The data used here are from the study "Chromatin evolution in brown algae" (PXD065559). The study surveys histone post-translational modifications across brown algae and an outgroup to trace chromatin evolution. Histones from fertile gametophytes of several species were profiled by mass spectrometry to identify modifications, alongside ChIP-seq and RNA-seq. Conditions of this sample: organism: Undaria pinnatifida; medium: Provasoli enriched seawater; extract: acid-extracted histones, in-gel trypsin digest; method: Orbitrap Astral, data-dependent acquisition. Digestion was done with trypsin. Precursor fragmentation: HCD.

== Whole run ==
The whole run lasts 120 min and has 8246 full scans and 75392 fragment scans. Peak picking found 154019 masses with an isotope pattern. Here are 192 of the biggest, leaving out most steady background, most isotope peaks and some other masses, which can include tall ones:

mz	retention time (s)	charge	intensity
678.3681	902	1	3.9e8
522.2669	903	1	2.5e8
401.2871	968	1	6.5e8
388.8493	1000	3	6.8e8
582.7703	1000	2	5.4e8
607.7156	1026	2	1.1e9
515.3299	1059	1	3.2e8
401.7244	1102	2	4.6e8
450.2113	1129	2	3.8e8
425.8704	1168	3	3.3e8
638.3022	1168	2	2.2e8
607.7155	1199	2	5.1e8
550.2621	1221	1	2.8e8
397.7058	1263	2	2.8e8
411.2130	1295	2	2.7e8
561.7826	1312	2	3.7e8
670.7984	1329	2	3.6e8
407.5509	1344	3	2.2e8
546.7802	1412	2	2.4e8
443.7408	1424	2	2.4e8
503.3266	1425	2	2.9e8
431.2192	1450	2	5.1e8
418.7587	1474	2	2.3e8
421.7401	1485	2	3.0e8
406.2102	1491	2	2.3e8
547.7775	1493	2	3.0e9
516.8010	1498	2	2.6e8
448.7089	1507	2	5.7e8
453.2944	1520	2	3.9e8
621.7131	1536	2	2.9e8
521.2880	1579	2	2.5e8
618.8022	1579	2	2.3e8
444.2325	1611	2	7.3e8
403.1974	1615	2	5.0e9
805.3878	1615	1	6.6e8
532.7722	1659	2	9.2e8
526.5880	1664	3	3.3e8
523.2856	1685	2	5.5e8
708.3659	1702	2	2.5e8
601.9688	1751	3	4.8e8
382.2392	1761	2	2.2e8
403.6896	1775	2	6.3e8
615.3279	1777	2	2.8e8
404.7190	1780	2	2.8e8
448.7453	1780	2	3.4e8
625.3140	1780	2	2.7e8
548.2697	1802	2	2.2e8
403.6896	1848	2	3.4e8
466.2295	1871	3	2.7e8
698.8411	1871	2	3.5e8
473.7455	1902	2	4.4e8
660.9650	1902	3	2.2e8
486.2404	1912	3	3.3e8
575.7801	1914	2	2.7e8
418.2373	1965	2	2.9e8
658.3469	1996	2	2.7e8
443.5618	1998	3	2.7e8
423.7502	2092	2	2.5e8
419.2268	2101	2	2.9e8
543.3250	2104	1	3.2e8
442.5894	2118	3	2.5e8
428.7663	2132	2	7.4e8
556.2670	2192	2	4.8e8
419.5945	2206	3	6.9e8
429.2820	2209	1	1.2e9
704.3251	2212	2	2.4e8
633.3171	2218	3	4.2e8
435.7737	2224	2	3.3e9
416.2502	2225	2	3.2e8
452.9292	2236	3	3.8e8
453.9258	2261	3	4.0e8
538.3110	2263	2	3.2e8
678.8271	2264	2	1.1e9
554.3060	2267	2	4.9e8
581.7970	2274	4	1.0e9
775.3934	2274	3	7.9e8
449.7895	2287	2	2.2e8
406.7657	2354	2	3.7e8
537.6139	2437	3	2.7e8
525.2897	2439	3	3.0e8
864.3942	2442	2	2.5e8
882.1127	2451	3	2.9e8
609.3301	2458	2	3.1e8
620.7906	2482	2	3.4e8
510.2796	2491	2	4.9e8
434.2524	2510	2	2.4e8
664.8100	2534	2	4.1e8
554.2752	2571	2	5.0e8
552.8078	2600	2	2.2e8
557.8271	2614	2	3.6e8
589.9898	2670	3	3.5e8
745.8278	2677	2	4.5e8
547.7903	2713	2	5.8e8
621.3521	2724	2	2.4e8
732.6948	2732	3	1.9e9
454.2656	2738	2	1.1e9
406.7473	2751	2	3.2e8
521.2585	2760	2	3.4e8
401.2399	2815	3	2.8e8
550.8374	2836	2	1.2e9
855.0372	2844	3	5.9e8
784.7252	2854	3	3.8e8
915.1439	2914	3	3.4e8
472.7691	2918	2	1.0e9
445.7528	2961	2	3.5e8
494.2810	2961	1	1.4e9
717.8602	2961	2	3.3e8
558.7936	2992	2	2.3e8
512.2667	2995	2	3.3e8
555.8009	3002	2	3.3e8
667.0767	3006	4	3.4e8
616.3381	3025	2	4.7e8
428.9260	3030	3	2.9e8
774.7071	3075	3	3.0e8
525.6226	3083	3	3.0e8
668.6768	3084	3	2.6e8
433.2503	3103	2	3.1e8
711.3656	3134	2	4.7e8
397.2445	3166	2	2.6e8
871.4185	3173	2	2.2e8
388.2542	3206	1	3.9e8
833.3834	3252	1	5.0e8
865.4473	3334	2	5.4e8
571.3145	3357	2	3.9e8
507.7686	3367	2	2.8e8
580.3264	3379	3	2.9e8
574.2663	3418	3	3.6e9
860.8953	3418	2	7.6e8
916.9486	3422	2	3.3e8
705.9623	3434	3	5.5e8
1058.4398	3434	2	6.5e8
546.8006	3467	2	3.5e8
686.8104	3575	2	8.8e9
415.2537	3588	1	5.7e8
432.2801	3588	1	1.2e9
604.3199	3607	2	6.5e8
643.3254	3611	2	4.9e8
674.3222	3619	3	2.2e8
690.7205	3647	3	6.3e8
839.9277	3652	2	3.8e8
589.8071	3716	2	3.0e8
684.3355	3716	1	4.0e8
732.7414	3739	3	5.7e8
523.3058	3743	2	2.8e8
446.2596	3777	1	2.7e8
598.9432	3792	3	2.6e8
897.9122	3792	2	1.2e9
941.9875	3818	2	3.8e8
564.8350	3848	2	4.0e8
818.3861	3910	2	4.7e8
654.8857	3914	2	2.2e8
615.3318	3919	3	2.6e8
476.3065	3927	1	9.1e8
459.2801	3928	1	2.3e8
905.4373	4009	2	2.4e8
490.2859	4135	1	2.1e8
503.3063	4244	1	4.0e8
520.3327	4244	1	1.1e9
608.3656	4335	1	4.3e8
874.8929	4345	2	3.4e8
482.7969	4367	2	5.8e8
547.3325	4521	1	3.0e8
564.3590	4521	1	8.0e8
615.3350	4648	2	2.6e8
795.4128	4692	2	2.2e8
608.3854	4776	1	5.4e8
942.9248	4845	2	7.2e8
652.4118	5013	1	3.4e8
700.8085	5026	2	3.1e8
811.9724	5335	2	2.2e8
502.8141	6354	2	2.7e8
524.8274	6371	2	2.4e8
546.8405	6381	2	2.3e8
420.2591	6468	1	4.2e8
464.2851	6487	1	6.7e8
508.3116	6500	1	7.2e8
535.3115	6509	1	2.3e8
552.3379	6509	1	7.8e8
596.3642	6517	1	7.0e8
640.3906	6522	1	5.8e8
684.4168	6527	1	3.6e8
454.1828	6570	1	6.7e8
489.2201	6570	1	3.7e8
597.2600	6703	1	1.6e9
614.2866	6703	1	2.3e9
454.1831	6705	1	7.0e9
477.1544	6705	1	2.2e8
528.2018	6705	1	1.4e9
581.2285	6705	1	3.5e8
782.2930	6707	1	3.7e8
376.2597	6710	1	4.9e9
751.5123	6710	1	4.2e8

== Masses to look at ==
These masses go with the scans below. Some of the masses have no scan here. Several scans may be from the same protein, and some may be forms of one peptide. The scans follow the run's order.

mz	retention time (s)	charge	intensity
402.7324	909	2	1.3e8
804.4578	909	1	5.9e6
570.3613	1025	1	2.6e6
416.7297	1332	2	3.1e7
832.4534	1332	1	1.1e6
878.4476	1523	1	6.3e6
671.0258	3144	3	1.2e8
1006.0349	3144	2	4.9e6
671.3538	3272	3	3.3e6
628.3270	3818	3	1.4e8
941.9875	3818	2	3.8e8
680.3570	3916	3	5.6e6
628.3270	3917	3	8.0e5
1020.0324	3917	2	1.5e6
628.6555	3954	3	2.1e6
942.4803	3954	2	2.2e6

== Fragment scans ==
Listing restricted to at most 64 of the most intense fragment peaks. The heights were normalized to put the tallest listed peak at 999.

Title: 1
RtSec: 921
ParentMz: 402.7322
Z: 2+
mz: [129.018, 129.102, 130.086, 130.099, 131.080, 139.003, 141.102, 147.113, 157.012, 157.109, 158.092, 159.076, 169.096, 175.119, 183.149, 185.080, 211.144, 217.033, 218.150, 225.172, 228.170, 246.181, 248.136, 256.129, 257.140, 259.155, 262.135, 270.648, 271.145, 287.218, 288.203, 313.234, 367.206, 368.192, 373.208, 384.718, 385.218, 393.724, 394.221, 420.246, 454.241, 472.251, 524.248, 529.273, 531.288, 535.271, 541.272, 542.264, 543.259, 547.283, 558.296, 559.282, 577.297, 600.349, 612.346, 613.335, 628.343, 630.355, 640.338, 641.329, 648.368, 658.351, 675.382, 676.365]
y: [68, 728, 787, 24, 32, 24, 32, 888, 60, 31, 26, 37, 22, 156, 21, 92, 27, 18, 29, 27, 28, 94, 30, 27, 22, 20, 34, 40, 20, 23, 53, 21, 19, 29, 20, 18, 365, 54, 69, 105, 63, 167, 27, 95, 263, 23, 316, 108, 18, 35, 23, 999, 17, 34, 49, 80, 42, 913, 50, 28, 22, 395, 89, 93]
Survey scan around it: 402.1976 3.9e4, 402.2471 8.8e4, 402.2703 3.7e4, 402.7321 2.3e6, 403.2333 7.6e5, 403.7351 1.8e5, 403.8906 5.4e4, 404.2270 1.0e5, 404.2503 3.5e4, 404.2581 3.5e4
Identified fragments: y1 (147.11) | y2 (246.18) | y4 (420.25) | y5 (535.27) | b3 (385.22) | b4 (472.25) | b5 (559.28) | b6 (658.35) | y1-H2O (129.10) | y1-NH3 (130.09) | y2-H2O (228.17) | b3-H2O (367.21) | b3-NH3 (368.19) | b4-H2O (454.24) | b5-H2O (541.27) | b6-H2O (640.34) | b6-NH3 (641.33) | a5 (531.29) | a6 (630.36) | p-H2O^2 (393.72) | p-NH3^2 (394.22)
Plausible peptides: {"RLDSSVK": "95%"}

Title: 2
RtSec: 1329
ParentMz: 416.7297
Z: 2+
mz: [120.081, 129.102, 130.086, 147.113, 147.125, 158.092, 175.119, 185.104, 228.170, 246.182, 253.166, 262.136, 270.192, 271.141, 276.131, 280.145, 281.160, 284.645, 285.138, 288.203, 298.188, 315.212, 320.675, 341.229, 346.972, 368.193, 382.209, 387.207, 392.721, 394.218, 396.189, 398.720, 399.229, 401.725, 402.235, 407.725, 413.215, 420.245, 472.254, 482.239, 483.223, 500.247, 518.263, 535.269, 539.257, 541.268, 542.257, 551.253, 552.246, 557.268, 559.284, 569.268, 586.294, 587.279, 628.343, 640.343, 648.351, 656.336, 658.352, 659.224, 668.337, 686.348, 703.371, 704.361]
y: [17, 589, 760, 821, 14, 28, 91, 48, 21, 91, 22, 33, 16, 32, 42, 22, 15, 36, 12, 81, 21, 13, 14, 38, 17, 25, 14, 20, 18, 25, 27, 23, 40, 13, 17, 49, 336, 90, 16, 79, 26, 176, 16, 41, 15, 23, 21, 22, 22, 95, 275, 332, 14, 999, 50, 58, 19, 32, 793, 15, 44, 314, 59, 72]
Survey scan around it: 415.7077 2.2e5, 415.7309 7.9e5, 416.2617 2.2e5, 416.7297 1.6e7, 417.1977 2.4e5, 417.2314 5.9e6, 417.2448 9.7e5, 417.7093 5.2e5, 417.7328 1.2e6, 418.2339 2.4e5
Against scan 1, the neutral mass is about 28.00 Da heavier. Recurring here: that scan's y1, y2, y4 and y5. Shifted by that mass: that scan's b3 to 413.22, b4 to 500.25, b5 to 587.28, b6 to 686.35.
Identified fragments: y1 (147.11) | y2 (246.18) | y4 (420.25) | y5 (535.27) | y6 (648.35) | b1 (185.10) | b2 (298.19) | b3 (413.22) | b4 (500.25) | b5 (587.28) | b6 (686.35) | y1-H2O (129.10) | y1-NH3 (130.09) | y2-H2O (228.17) | y4-H2O (402.24) | b2-NH3 (281.16) | b3-NH3 (396.19) | b4-H2O (482.24) | b4-NH3 (483.22) | b5-H2O (569.27) | b5-H2O^2 (285.14) | b6-H2O (668.34) | a2 (270.19) | a4 (472.25) | a5 (559.28) | a6 (658.35) | p-H2O^2 (407.73)
Plausible peptides: {"[+27.9949]-RLDSSVK": "90%"}

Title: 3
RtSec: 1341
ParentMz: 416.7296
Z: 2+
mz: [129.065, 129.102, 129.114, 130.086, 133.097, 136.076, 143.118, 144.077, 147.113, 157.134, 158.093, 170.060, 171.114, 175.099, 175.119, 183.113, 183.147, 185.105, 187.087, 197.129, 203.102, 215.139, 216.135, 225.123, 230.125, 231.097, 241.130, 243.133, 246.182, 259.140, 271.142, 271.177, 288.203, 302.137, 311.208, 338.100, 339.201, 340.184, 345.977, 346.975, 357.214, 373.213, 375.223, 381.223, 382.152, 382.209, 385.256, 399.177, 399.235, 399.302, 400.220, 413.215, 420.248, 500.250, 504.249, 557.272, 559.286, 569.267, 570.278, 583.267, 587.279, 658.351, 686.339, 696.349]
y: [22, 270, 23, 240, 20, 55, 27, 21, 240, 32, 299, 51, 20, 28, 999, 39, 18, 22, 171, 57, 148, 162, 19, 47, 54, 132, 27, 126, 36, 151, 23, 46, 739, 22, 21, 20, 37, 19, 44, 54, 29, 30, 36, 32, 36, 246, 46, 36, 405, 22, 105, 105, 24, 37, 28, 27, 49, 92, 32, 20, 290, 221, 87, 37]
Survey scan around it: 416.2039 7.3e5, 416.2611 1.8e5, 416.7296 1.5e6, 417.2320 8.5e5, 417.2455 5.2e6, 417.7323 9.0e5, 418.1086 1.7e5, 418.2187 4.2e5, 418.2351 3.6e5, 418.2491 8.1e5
The same precursor as scan 2 and at about the same time. Recurring here: that scan's b1, b3, b4, b5, b6, y1, y2 and y4.
Identified fragments: y1 (147.11) | y2 (246.18) | y4 (420.25) | b1 (185.11) | b3 (413.22) | b4 (500.25) | b5 (587.28) | b6 (686.34) | y1-H2O (129.10) | y1-NH3 (130.09) | b5-H2O (569.27) | a5 (559.29) | a6 (658.35) | imm(R) (129.11)
Plausible peptides: {"[+27.9949]-RLDSSVK": "70%", "none of these": "30%"}

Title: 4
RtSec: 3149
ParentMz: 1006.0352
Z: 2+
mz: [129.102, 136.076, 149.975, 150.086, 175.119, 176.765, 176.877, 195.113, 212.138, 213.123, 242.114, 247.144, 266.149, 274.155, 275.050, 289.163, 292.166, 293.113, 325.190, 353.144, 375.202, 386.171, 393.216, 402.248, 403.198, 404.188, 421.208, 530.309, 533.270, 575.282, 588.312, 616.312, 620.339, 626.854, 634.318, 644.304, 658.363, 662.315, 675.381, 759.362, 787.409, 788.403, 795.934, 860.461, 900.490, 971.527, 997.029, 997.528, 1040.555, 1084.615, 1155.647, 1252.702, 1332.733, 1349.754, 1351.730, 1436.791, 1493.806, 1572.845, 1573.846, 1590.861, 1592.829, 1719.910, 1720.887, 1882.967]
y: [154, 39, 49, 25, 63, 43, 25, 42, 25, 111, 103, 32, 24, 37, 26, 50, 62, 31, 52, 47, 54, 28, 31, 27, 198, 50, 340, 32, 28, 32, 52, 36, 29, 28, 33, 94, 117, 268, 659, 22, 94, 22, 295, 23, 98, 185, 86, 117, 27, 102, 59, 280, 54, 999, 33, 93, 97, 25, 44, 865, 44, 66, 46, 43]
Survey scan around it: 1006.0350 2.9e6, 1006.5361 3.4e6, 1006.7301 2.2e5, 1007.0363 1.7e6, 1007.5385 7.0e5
Identified fragments: y1 (175.12) | y2 (289.16) | y3 (402.25) | y4 (530.31) | y5 (658.36) | y6 (787.41) | y7 (900.49) | y8 (971.53) | y9 (1084.62) | y10 (1155.65) | y11 (1252.70) | y11^2 (626.85) | y12 (1349.75) | y12^2 (675.38) | y13 (1436.79) | y14 (1493.81) | y15 (1590.86) | y15^2 (795.93) | y16 (1719.91) | y16^2 (860.46) | y17 (1882.97) | b2 (292.17) | b3 (421.21) | b5 (575.28) | b6 (662.32) | b7 (759.36) | y12-NH3 (1332.73) | y15-H2O (1572.85) | y15-NH3 (1573.85) | b2-H2O (274.16) | b3-H2O (403.20) | b6-H2O (644.30) | a3 (393.22) | a6 (634.32) | p-H2O^2 (997.03) | p-NH3^2 (997.53) | internal PP (195.11) | internal PGS (242.11) | internal PPA (266.15) | internal YE (293.11) | imm(Y) (136.08)
Plausible peptides: {"KYEPGSPPALALEQQINR": "99%"}

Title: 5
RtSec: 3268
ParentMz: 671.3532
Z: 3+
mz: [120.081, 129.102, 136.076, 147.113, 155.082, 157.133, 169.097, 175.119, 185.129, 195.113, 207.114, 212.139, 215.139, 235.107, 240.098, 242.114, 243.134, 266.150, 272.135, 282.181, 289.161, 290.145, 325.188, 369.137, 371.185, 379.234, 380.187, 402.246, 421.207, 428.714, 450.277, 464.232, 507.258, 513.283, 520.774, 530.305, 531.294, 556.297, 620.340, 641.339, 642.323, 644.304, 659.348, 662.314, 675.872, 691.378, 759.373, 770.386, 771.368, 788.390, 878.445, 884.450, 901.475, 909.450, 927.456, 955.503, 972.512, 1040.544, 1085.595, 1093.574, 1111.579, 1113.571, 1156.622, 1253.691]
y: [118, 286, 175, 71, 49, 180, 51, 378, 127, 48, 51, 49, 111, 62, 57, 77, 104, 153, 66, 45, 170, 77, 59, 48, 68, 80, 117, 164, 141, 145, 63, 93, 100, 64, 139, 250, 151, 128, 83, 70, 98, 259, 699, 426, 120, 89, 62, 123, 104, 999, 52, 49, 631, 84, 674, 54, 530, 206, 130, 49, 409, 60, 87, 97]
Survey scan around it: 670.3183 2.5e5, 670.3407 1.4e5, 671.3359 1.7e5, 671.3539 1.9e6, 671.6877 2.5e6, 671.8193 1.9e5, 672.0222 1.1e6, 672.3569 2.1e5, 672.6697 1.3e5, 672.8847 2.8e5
Against scan 4, the neutral mass is about 0.98 Da heavier. Shared peaks include that scan's b3, b6, b7, y1, y2, y3 and y4. Moved by the same mass: scan 4's y5 to 659.35, y6 to 788.39, y7 to 901.48, y8 to 972.51, y9 to 1085.60.
Identified fragments: y1 (175.12) | y2 (289.16) | y3 (402.25) | y4 (530.31) | y5 (659.35) | y6 (788.39) | y7 (901.48) | y8 (972.51) | y9 (1085.60) | y10 (1156.62) | y11 (1253.69) | y12^2 (675.87) | b3 (421.21) | b6 (662.31) | b7 (759.37) | b7^2 (380.19) | b8^2 (428.71) | b9 (927.46) | b9^2 (464.23) | b10 (1040.54) | b10^2 (520.77) | b11 (1111.58) | b11^2 (556.30) | y2-NH3 (272.14) | y4-NH3 (513.28) | y5-NH3 (642.32) | y6-H2O (770.39) | y6-NH3 (771.37) | y7-NH3 (884.45) | b6-H2O (644.30) | b7-H2O^2 (371.19) | b9-H2O (909.45) | b11-H2O (1093.57) | internal PG (155.08) | internal AL-CO (157.13) | internal PA (169.10) | internal AL (185.13) | internal PP (195.11) | internal LE-CO (215.14) | internal PGS (242.11) | internal LE (243.13) | internal PPA (266.15) | internal PAL (282.18) | internal PPAL (379.23) | internal PGSPPA (507.26) | imm(Y) (136.08)
Plausible peptides: {"KYEPGSPPALALEQ[+0.9840]QINR": "60%", "KYEPGSPPALALEQQ[+0.9840]INR": "35%"}

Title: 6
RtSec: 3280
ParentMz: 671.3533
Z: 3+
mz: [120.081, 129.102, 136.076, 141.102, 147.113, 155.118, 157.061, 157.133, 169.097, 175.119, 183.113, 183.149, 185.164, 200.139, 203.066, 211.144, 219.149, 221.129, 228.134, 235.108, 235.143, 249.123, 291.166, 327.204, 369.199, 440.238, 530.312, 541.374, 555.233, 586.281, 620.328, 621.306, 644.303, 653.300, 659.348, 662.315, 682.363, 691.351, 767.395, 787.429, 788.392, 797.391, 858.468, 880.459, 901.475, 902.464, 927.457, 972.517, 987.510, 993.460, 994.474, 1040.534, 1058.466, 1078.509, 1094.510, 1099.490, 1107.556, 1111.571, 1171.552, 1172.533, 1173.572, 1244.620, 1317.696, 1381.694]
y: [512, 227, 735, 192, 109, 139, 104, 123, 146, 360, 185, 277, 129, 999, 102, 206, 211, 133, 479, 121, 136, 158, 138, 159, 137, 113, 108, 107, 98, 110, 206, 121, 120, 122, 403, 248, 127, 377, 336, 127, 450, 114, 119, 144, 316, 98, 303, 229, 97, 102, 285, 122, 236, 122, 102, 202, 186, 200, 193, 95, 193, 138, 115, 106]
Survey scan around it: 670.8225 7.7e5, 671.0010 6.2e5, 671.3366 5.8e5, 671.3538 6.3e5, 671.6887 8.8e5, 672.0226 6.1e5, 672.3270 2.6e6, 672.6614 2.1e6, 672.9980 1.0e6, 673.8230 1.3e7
Relative to scan 4, the neutral mass is about 0.98 Da heavier. The peaks in common include scan 4's b6 and y1. Moved by the same mass: scan 4's y5 to 659.35, y6 to 788.39, y7 to 901.48, y8 to 972.52.
Identified fragments: y1 (175.12) | y5 (659.35) | y6 (788.39) | y7 (901.48) | y8 (972.52) | b6 (662.32) | b9 (927.46) | b10 (1040.53) | b11 (1111.57) | y15-H2O^2 (787.43) | b6-H2O (644.30) | b15-NH3^2 (797.39) | imm(Y) (136.08)
Plausible peptides: {"KYEPGSPPALALEQ[+0.9840]QINR": "65%", "KYEPGSPPALALEQQIN[+0.9840]R": "15%", "none of these": "20%"}

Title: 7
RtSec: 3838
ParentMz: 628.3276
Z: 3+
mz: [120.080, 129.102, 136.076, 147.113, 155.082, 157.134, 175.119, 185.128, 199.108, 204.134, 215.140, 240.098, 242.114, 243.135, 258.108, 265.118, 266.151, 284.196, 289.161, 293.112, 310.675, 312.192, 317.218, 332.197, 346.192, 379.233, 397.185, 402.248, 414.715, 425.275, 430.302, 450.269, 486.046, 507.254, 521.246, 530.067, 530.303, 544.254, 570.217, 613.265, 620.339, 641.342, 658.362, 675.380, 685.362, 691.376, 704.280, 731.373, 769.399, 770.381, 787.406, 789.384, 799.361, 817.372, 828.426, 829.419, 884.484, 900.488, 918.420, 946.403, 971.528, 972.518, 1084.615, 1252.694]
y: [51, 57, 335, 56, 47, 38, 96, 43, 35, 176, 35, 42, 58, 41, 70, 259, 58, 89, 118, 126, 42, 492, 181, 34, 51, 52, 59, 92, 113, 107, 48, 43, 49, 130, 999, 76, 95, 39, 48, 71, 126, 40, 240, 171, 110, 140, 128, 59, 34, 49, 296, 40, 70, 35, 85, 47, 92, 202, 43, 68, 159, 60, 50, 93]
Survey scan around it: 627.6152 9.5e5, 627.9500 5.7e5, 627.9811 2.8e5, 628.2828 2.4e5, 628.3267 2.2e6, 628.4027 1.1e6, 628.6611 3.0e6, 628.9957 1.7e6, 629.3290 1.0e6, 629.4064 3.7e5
Relative to scan 4, this peptide measures about 128.09 Da lighter. The peaks in common include scan 4's y4, y5, y6, y7, y8, y9, y11 and y12^2. Shifted by that mass: that scan's b3 to 293.11 (b2 here).
Identified fragments: y1 (175.12) | y2 (289.16) | y3 (402.25) | y4 (530.30) | y5 (658.36) | y6 (787.41) | y7 (900.49) | y8 (971.53) | y9 (1084.62) | y11 (1252.69) | y12^2 (675.38) | b2 (293.11) | b8 (799.36) | y5-NH3 (641.34) | y6-H2O (769.40) | y6-NH3 (770.38) | b6-H2O (613.27) | a2 (265.12) | internal PGS (242.11) | internal PPA (266.15) | internal PPAL (379.23) | internal PPALA (450.27) | internal PGSPPA (507.25) | imm(Y) (136.08)
Plausible peptides: {"YEPGSPPALALEQQINR": "99%"}

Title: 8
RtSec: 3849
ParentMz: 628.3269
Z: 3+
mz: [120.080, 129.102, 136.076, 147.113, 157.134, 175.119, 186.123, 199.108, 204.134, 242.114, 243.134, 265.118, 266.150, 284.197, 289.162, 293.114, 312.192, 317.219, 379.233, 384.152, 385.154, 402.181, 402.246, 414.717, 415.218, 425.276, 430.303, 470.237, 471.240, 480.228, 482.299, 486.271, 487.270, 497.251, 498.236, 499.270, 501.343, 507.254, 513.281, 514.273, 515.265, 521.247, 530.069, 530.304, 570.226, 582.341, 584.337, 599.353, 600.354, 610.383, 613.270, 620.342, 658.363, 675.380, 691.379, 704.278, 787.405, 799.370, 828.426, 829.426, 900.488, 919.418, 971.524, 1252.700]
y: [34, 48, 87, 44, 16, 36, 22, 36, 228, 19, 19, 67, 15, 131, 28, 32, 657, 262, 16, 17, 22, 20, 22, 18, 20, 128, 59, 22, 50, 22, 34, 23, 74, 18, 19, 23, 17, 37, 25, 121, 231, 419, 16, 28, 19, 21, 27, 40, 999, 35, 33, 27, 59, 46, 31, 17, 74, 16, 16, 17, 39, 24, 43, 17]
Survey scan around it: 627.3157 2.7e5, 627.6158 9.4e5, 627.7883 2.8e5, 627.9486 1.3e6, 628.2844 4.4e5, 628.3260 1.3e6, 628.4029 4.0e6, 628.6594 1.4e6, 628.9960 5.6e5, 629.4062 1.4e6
Same precursor as scan 7 and at about the same time. Recurring here: scan 7's y3, y4, y5, y6, y7, y8, y11 and y12^2.
Identified fragments: y1 (175.12) | y2 (289.16) | y3 (402.25) | y4 (530.30) | y5 (658.36) | y6 (787.41) | y7 (900.49) | y8 (971.52) | y8^2 (486.27) | y11 (1252.70) | y12^2 (675.38) | b2 (293.11) | y4-NH3 (513.28) | a2 (265.12) | imm(Y) (136.08)
Plausible peptides: {"YEPGSPPALALEQQINR": "90%"}

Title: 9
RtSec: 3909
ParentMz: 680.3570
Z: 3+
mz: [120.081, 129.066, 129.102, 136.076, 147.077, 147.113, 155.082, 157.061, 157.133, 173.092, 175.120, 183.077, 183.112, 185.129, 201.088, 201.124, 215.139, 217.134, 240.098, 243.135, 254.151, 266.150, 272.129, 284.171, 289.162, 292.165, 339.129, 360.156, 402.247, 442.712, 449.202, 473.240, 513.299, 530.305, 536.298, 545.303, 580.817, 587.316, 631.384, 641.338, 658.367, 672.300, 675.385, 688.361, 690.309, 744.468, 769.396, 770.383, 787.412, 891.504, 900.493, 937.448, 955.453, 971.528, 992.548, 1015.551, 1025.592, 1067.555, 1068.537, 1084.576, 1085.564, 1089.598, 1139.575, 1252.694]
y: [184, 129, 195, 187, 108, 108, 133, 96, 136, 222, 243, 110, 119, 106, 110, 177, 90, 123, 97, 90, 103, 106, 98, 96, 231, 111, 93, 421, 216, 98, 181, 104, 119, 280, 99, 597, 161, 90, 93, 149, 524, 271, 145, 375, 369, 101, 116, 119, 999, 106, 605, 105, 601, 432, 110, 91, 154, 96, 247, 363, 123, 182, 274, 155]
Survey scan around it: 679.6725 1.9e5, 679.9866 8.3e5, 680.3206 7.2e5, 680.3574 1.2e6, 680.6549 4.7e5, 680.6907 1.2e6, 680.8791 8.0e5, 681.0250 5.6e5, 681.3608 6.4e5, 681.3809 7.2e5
Identified fragments: nothing assigned
Plausible peptides: unassigned

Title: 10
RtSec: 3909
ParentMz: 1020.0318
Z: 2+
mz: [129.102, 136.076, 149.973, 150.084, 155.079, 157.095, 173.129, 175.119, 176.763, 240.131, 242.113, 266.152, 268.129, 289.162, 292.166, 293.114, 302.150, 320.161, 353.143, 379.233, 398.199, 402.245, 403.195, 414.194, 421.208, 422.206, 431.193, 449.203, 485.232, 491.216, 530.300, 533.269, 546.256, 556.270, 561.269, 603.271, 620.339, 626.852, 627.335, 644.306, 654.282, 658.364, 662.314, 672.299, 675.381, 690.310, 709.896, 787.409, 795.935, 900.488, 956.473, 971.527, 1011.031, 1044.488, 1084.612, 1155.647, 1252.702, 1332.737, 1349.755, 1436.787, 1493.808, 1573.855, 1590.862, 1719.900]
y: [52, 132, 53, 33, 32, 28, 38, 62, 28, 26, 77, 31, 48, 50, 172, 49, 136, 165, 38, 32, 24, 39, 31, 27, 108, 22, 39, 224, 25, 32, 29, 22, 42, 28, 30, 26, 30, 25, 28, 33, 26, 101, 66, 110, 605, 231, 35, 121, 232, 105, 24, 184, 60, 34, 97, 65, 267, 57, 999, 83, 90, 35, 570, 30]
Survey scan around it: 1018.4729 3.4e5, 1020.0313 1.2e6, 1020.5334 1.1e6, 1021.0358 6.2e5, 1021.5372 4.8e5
Relative to scan 4, the neutral mass is about 27.99 Da heavier. Shared peaks include that scan's y11^2, y12, y12^2, y13, y14, y15, y15^2 and y16. Shifted by that mass: that scan's b2 to 320.16, b3 to 449.20, b6 to 690.31.
Identified fragments: y1 (175.12) | y2 (289.16) | y3 (402.25) | y4 (530.30) | y5 (658.36) | y6 (787.41) | y7 (900.49) | y8 (971.53) | y9 (1084.61) | y10 (1155.65) | y11 (1252.70) | y11^2 (626.85) | y12 (1349.76) | y12^2 (675.38) | y13 (1436.79) | y14 (1493.81) | y15 (1590.86) | y15^2 (795.94) | y16 (1719.90) | b1 (157.10) | b2 (320.16) | b3 (449.20) | b4 (546.26) | b6 (690.31) | y12-NH3 (1332.74) | y13-H2O^2 (709.90) | b2-H2O (302.15) | b3-H2O (431.19) | b6-H2O (672.30) | a1 (129.10) | a2 (292.17) | a3 (421.21) | a6 (662.31) | p-H2O^2 (1011.03) | internal PGS (242.11) | internal PPA (266.15) | internal YE (293.11) | internal PPAL (379.23) | imm(Y) (136.08)
Plausible peptides: {"[+27.9949]-KYEPGSPPALALEQQINR": "60%", "K[+27.9949]YEPGSPPALALEQQINR": "30%"}

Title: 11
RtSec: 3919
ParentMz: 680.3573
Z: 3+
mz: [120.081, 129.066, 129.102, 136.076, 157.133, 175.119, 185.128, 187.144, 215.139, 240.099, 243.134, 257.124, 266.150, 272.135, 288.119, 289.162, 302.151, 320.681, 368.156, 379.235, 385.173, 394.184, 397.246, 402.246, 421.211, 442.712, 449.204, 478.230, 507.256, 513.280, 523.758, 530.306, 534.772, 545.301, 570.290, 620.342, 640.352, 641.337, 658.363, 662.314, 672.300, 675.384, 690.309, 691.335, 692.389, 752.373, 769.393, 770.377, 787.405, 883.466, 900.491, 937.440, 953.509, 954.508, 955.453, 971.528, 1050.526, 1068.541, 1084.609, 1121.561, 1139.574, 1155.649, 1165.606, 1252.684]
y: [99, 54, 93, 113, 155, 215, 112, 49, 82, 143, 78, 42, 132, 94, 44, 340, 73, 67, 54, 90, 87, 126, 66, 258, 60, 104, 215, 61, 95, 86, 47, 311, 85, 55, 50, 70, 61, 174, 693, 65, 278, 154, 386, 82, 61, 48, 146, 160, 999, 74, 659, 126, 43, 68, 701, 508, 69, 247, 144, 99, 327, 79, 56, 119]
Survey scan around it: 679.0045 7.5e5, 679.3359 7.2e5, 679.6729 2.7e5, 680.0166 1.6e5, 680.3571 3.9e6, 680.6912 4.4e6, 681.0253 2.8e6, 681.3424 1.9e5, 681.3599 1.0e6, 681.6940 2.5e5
Relative to scan 4, this peptide measures about 27.99 Da heavier. The peaks in common include that scan's y4, y5, y6, y7, y8, y9, y10 and y12^2. Shifted by that mass: scan 4's b3 to 449.20, b6 to 690.31.
Identified fragments: y1 (175.12) | y2 (289.16) | y3 (402.25) | y4 (530.31) | y5 (658.36) | y6 (787.41) | y7 (900.49) | y8 (971.53) | y9 (1084.61) | y10 (1155.65) | y12^2 (675.38) | b3 (449.20) | b6 (690.31) | b7^2 (394.18) | b8^2 (442.71) | b9 (955.45) | b9^2 (478.23) | b10 (1068.54) | b10^2 (534.77) | b11 (1139.57) | b11^2 (570.29) | y2-NH3 (272.14) | y4-NH3 (513.28) | y5-NH3 (641.34) | y6-H2O (769.39) | y6-NH3 (770.38) | y7-NH3 (883.47) | y8-H2O (953.51) | y8-NH3 (954.51) | b2-H2O (302.15) | b6-H2O (672.30) | b9-H2O (937.44) | b10-H2O (1050.53) | b11-H2O (1121.56) | a1 (129.10) | a3 (421.21) | a6 (662.31) | internal AL-CO (157.13) | internal AL (185.13) | internal LE-CO (215.14) | internal LE (243.13) | internal QQ (257.12) | internal PPA (266.15) | internal PPAL (379.24) | internal PGSPPA (507.26) | imm(Y) (136.08)
Plausible peptides: {"[+27.9949]-KYEPGSPPALALEQQINR": "75%", "none of these": "25%"}

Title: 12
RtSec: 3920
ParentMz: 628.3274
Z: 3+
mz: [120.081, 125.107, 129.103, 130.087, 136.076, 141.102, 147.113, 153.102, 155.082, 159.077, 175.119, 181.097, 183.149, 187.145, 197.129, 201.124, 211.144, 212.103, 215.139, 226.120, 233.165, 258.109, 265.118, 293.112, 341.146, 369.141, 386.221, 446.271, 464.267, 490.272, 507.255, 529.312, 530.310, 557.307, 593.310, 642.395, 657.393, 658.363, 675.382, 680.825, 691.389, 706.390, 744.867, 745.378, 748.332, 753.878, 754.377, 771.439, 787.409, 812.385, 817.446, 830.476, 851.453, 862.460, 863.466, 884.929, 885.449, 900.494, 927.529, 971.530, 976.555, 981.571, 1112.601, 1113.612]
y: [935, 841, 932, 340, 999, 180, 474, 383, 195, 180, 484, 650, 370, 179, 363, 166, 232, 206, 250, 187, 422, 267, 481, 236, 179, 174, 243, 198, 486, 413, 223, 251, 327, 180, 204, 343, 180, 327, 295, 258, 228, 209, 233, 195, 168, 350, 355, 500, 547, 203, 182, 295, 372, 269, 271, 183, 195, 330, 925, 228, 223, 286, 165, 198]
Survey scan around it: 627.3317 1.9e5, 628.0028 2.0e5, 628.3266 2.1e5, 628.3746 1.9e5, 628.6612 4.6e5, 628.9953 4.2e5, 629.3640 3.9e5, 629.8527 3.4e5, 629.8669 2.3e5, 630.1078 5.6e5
Same precursor as scan 7. Recurring here: that scan's b2, y1, y4, y5, y6, y7, y8 and y12^2.
Identified fragments: y1 (175.12) | y4 (530.31) | y5 (658.36) | y6 (787.41) | y7 (900.49) | y8 (971.53) | y12^2 (675.38) | b2 (293.11) | y16-H2O^2 (851.45) | a2 (265.12) | internal PGSPPA (507.26) | imm(Y) (136.08)
Plausible peptides: {"YEPGSPPALALEQQINR": "99%"}

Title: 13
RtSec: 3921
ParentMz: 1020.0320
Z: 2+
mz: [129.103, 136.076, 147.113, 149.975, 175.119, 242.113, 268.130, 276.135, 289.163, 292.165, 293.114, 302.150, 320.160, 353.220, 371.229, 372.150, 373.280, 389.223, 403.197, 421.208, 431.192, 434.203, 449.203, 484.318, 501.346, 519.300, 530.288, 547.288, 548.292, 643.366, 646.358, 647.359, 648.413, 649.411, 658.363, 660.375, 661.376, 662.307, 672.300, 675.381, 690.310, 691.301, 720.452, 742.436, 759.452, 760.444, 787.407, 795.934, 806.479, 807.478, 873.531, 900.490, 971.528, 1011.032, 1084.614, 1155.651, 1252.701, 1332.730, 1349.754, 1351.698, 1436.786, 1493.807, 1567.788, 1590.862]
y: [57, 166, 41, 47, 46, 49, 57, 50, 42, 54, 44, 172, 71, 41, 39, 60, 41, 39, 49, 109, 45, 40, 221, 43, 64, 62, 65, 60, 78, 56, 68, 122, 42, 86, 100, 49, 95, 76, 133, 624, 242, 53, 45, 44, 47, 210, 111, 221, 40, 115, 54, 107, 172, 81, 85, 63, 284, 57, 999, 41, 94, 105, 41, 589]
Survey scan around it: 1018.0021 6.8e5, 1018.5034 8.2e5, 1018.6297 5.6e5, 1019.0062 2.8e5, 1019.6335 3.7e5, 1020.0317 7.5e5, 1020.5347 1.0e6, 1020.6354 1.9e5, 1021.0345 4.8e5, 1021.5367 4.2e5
Relative to scan 4, this peptide measures about 27.99 Da heavier. Shared peaks include scan 4's y10, y11, y12, y12^2, y13, y14, y15 and y15^2. Moved by the same mass: scan 4's b2 to 320.16, b3 to 449.20, b6 to 690.31.
Identified fragments: y1 (175.12) | y2 (289.16) | y5 (658.36) | y6 (787.41) | y7 (900.49) | y8 (971.53) | y9 (1084.61) | y10 (1155.65) | y11 (1252.70) | y12 (1349.75) | y12^2 (675.38) | y13 (1436.79) | y14 (1493.81) | y15 (1590.86) | y15^2 (795.93) | b2 (320.16) | b3 (449.20) | b6 (690.31) | y12-NH3 (1332.73) | b2-H2O (302.15) | b3-H2O (431.19) | b6-H2O (672.30) | a1 (129.10) | a2 (292.17) | a3 (421.21) | p-H2O^2 (1011.03) | internal PGS (242.11) | internal YE (293.11) | internal PALA (353.22) | imm(Y) (136.08)
Plausible peptides: {"[+27.9949]-KYEPGSPPALALEQQINR": "80%", "K[+27.9949]YEPGSPPALALEQQINR": "5%", "none of these": "15%"}

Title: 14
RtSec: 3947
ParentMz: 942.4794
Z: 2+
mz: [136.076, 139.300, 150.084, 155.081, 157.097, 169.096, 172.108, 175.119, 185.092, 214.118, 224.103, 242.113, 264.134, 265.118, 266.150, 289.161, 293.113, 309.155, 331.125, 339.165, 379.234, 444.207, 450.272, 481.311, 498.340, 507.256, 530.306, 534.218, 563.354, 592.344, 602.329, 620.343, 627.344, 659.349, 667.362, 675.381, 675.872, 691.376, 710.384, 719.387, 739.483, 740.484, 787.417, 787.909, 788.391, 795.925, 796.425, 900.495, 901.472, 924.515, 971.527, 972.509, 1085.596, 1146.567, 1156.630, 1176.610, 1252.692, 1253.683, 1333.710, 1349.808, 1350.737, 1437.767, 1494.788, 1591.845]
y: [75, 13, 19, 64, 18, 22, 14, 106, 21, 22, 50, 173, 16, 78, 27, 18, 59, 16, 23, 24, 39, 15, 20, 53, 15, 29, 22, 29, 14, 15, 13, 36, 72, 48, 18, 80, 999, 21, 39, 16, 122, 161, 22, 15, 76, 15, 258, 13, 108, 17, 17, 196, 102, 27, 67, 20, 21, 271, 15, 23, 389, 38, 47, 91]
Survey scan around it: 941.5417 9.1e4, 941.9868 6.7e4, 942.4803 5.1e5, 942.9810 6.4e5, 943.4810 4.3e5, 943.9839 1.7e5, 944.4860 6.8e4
Relative to scan 7, the neutral mass is about 0.98 Da heavier. The peaks in common include that scan's b2, y1, y2 and y4. Shifted by that mass: that scan's y5 to 659.35, y6 to 788.39, y7 to 901.47, y8 to 972.51, y9 to 1085.60.
Identified fragments: y1 (175.12) | y2 (289.16) | y4 (530.31) | y5 (659.35) | y6 (788.39) | y7 (901.47) | y8 (972.51) | y9 (1085.60) | y10 (1156.63) | y11 (1253.68) | y11^2 (627.34) | y12 (1350.74) | y12^2 (675.87) | y13 (1437.77) | y13^2 (719.39) | y14 (1494.79) | y15 (1591.85) | y15^2 (796.43) | b2 (293.11) | b5 (534.22) | y12-NH3 (1333.71) | y12-NH3^2 (667.36) | y13-H2O^2 (710.38) | y15-H2O^2 (787.42) | y15-NH3^2 (787.91) | a2 (265.12) | internal PG (155.08) | internal SP-CO (157.10) | internal PA (169.10) | internal SP (185.09) | internal PGS-H2O (224.10) | internal PGS (242.11) | internal PPA (266.15) | internal PGSP (339.17) | internal PPAL (379.23) | internal PPALA (450.27) | internal PGSPPA (507.26) | internal PPALAL (563.35) | imm(Y) (136.08)
Plausible peptides: {"YEPGSPPALALEQ[+0.9840]QINR": "95%"}

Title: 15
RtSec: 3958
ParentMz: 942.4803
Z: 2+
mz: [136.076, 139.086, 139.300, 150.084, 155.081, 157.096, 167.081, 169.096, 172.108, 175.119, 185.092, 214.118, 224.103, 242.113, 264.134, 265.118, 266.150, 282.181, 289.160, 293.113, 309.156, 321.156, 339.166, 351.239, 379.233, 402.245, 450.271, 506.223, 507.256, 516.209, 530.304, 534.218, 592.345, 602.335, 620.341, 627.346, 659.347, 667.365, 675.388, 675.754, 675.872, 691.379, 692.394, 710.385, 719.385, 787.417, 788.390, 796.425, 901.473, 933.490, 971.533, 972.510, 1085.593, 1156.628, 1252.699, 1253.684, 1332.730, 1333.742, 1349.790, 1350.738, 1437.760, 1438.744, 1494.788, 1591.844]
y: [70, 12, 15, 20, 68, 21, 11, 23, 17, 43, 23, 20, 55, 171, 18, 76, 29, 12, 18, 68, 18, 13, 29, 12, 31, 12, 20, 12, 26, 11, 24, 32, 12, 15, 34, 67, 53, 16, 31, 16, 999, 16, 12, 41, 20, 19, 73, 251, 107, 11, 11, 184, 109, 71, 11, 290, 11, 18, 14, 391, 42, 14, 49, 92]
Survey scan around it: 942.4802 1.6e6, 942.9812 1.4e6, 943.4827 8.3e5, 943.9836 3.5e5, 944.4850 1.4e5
The same precursor as scan 14 and at about the same time. Recurring here: scan 14's y11^2, y12, y12^2, y13, y13^2, y14, y15 and y15^2.
Identified fragments: y1 (175.12) | y2 (289.16) | y3 (402.25) | y4 (530.30) | y5 (659.35) | y6 (788.39) | y7 (901.47) | y8 (972.51) | y9 (1085.59) | y10 (1156.63) | y11 (1253.68) | y11^2 (627.35) | y12 (1350.74) | y12^2 (675.87) | y13 (1437.76) | y13^2 (719.39) | y14 (1494.79) | y15 (1591.84) | y15^2 (796.43) | b2 (293.11) | b5 (534.22) | y12-H2O (1332.73) | y13-H2O^2 (710.39) | y15-H2O^2 (787.42) | b5-H2O (516.21) | a2 (265.12) | a5 (506.22) | internal PG (155.08) | internal SP-CO (157.10) | internal SP-H2O (167.08) | internal PA (169.10) | internal SP (185.09) | internal PGS-H2O (224.10) | internal PGS (242.11) | internal PPA (266.15) | internal PAL (282.18) | internal PGSP (339.17) | internal PPAL (379.23) | internal PPALA (450.27) | internal PGSPPA (507.26) | imm(Y) (136.08) | y12-H2O M+1 (1333.74)
Plausible peptides: {"YEPGSPPALALEQ[+0.9840]QINR": "95%"}

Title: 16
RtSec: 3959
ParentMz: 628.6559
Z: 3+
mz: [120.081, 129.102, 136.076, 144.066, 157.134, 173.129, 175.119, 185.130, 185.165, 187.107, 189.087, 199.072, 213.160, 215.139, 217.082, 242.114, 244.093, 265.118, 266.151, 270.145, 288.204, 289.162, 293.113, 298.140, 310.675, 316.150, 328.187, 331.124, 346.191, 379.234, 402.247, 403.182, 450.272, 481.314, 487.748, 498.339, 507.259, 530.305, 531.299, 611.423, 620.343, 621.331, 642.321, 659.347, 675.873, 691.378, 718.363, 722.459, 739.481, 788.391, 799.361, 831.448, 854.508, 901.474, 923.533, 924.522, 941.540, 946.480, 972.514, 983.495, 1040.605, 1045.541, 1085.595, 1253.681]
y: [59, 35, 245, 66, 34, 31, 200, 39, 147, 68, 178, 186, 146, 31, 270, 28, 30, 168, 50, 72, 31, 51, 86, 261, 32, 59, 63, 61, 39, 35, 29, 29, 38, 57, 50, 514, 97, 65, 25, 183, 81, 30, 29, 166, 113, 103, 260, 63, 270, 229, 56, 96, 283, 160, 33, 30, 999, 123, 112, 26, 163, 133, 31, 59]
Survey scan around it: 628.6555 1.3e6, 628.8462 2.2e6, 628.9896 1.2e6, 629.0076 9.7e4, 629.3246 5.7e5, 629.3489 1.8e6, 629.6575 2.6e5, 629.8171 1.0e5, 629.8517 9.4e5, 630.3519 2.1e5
The same neutral mass as scan 15, in a different charge state and at about the same time. Shared peaks include scan 15's y4, y5, y6, y7, y8, y9, y11 and y12^2.
Identified fragments: y1 (175.12) | y2 (289.16) | y3 (402.25) | y4 (530.31) | y5 (659.35) | y6 (788.39) | y7 (901.47) | y8 (972.51) | y9 (1085.60) | y11 (1253.68) | y12^2 (675.87) | b2 (293.11) | b8 (799.36) | y5-NH3 (642.32) | a2 (265.12) | internal PGS (242.11) | internal PPA (266.15) | internal PPAL (379.23) | internal PPALA (450.27) | internal PGSPPA (507.26) | imm(Y) (136.08)
Plausible peptides: {"YEPGSPPALALEQ[+0.9840]QINR": "85%", "YEPGSPPALALEQQ[+0.9840]INR": "10%"}

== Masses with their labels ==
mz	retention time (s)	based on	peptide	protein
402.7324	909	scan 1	RLDSSVK	psaF
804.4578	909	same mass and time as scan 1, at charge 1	RLDSSVK	psaF
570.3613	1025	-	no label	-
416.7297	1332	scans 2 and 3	[+27.9949]-RLDSSVK	psaF
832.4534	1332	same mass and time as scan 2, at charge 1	[+27.9949]-RLDSSVK	psaF
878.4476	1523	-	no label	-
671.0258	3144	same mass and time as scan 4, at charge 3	KYEPGSPPALALEQQINR	psaF
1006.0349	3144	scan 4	KYEPGSPPALALEQQINR	psaF
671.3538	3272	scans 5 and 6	KYEPGSPPALALEQ[+0.9840]QINR (site uncertain)	psaF
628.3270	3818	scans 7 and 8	YEPGSPPALALEQQINR	psaF
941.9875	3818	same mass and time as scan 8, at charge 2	YEPGSPPALALEQQINR	psaF
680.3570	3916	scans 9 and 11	[+27.9949]-KYEPGSPPALALEQQINR (uncertain)	psaF, if the peptide is right
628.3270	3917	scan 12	YEPGSPPALALEQQINR	psaF
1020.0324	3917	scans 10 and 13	[+27.9949]-KYEPGSPPALALEQQINR (site uncertain)	psaF
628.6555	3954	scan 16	YEPGSPPALALEQ[+0.9840]QINR (site uncertain)	psaF
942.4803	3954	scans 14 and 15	YEPGSPPALALEQ[+0.9840]QINR	psaF

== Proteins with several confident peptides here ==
- Scans 1, 2, 4, 5, 6, 7, 8, 10, 12, 13, 14, 15 and 16: 3 peptides of Photosystem I reaction center subunit III (psaF, A0A6B7IL34, Scytosiphon promiscuus). These scans cover residues 40-46 and 54-71 of its 184 residues. Scans 3 and 11 may belong here too.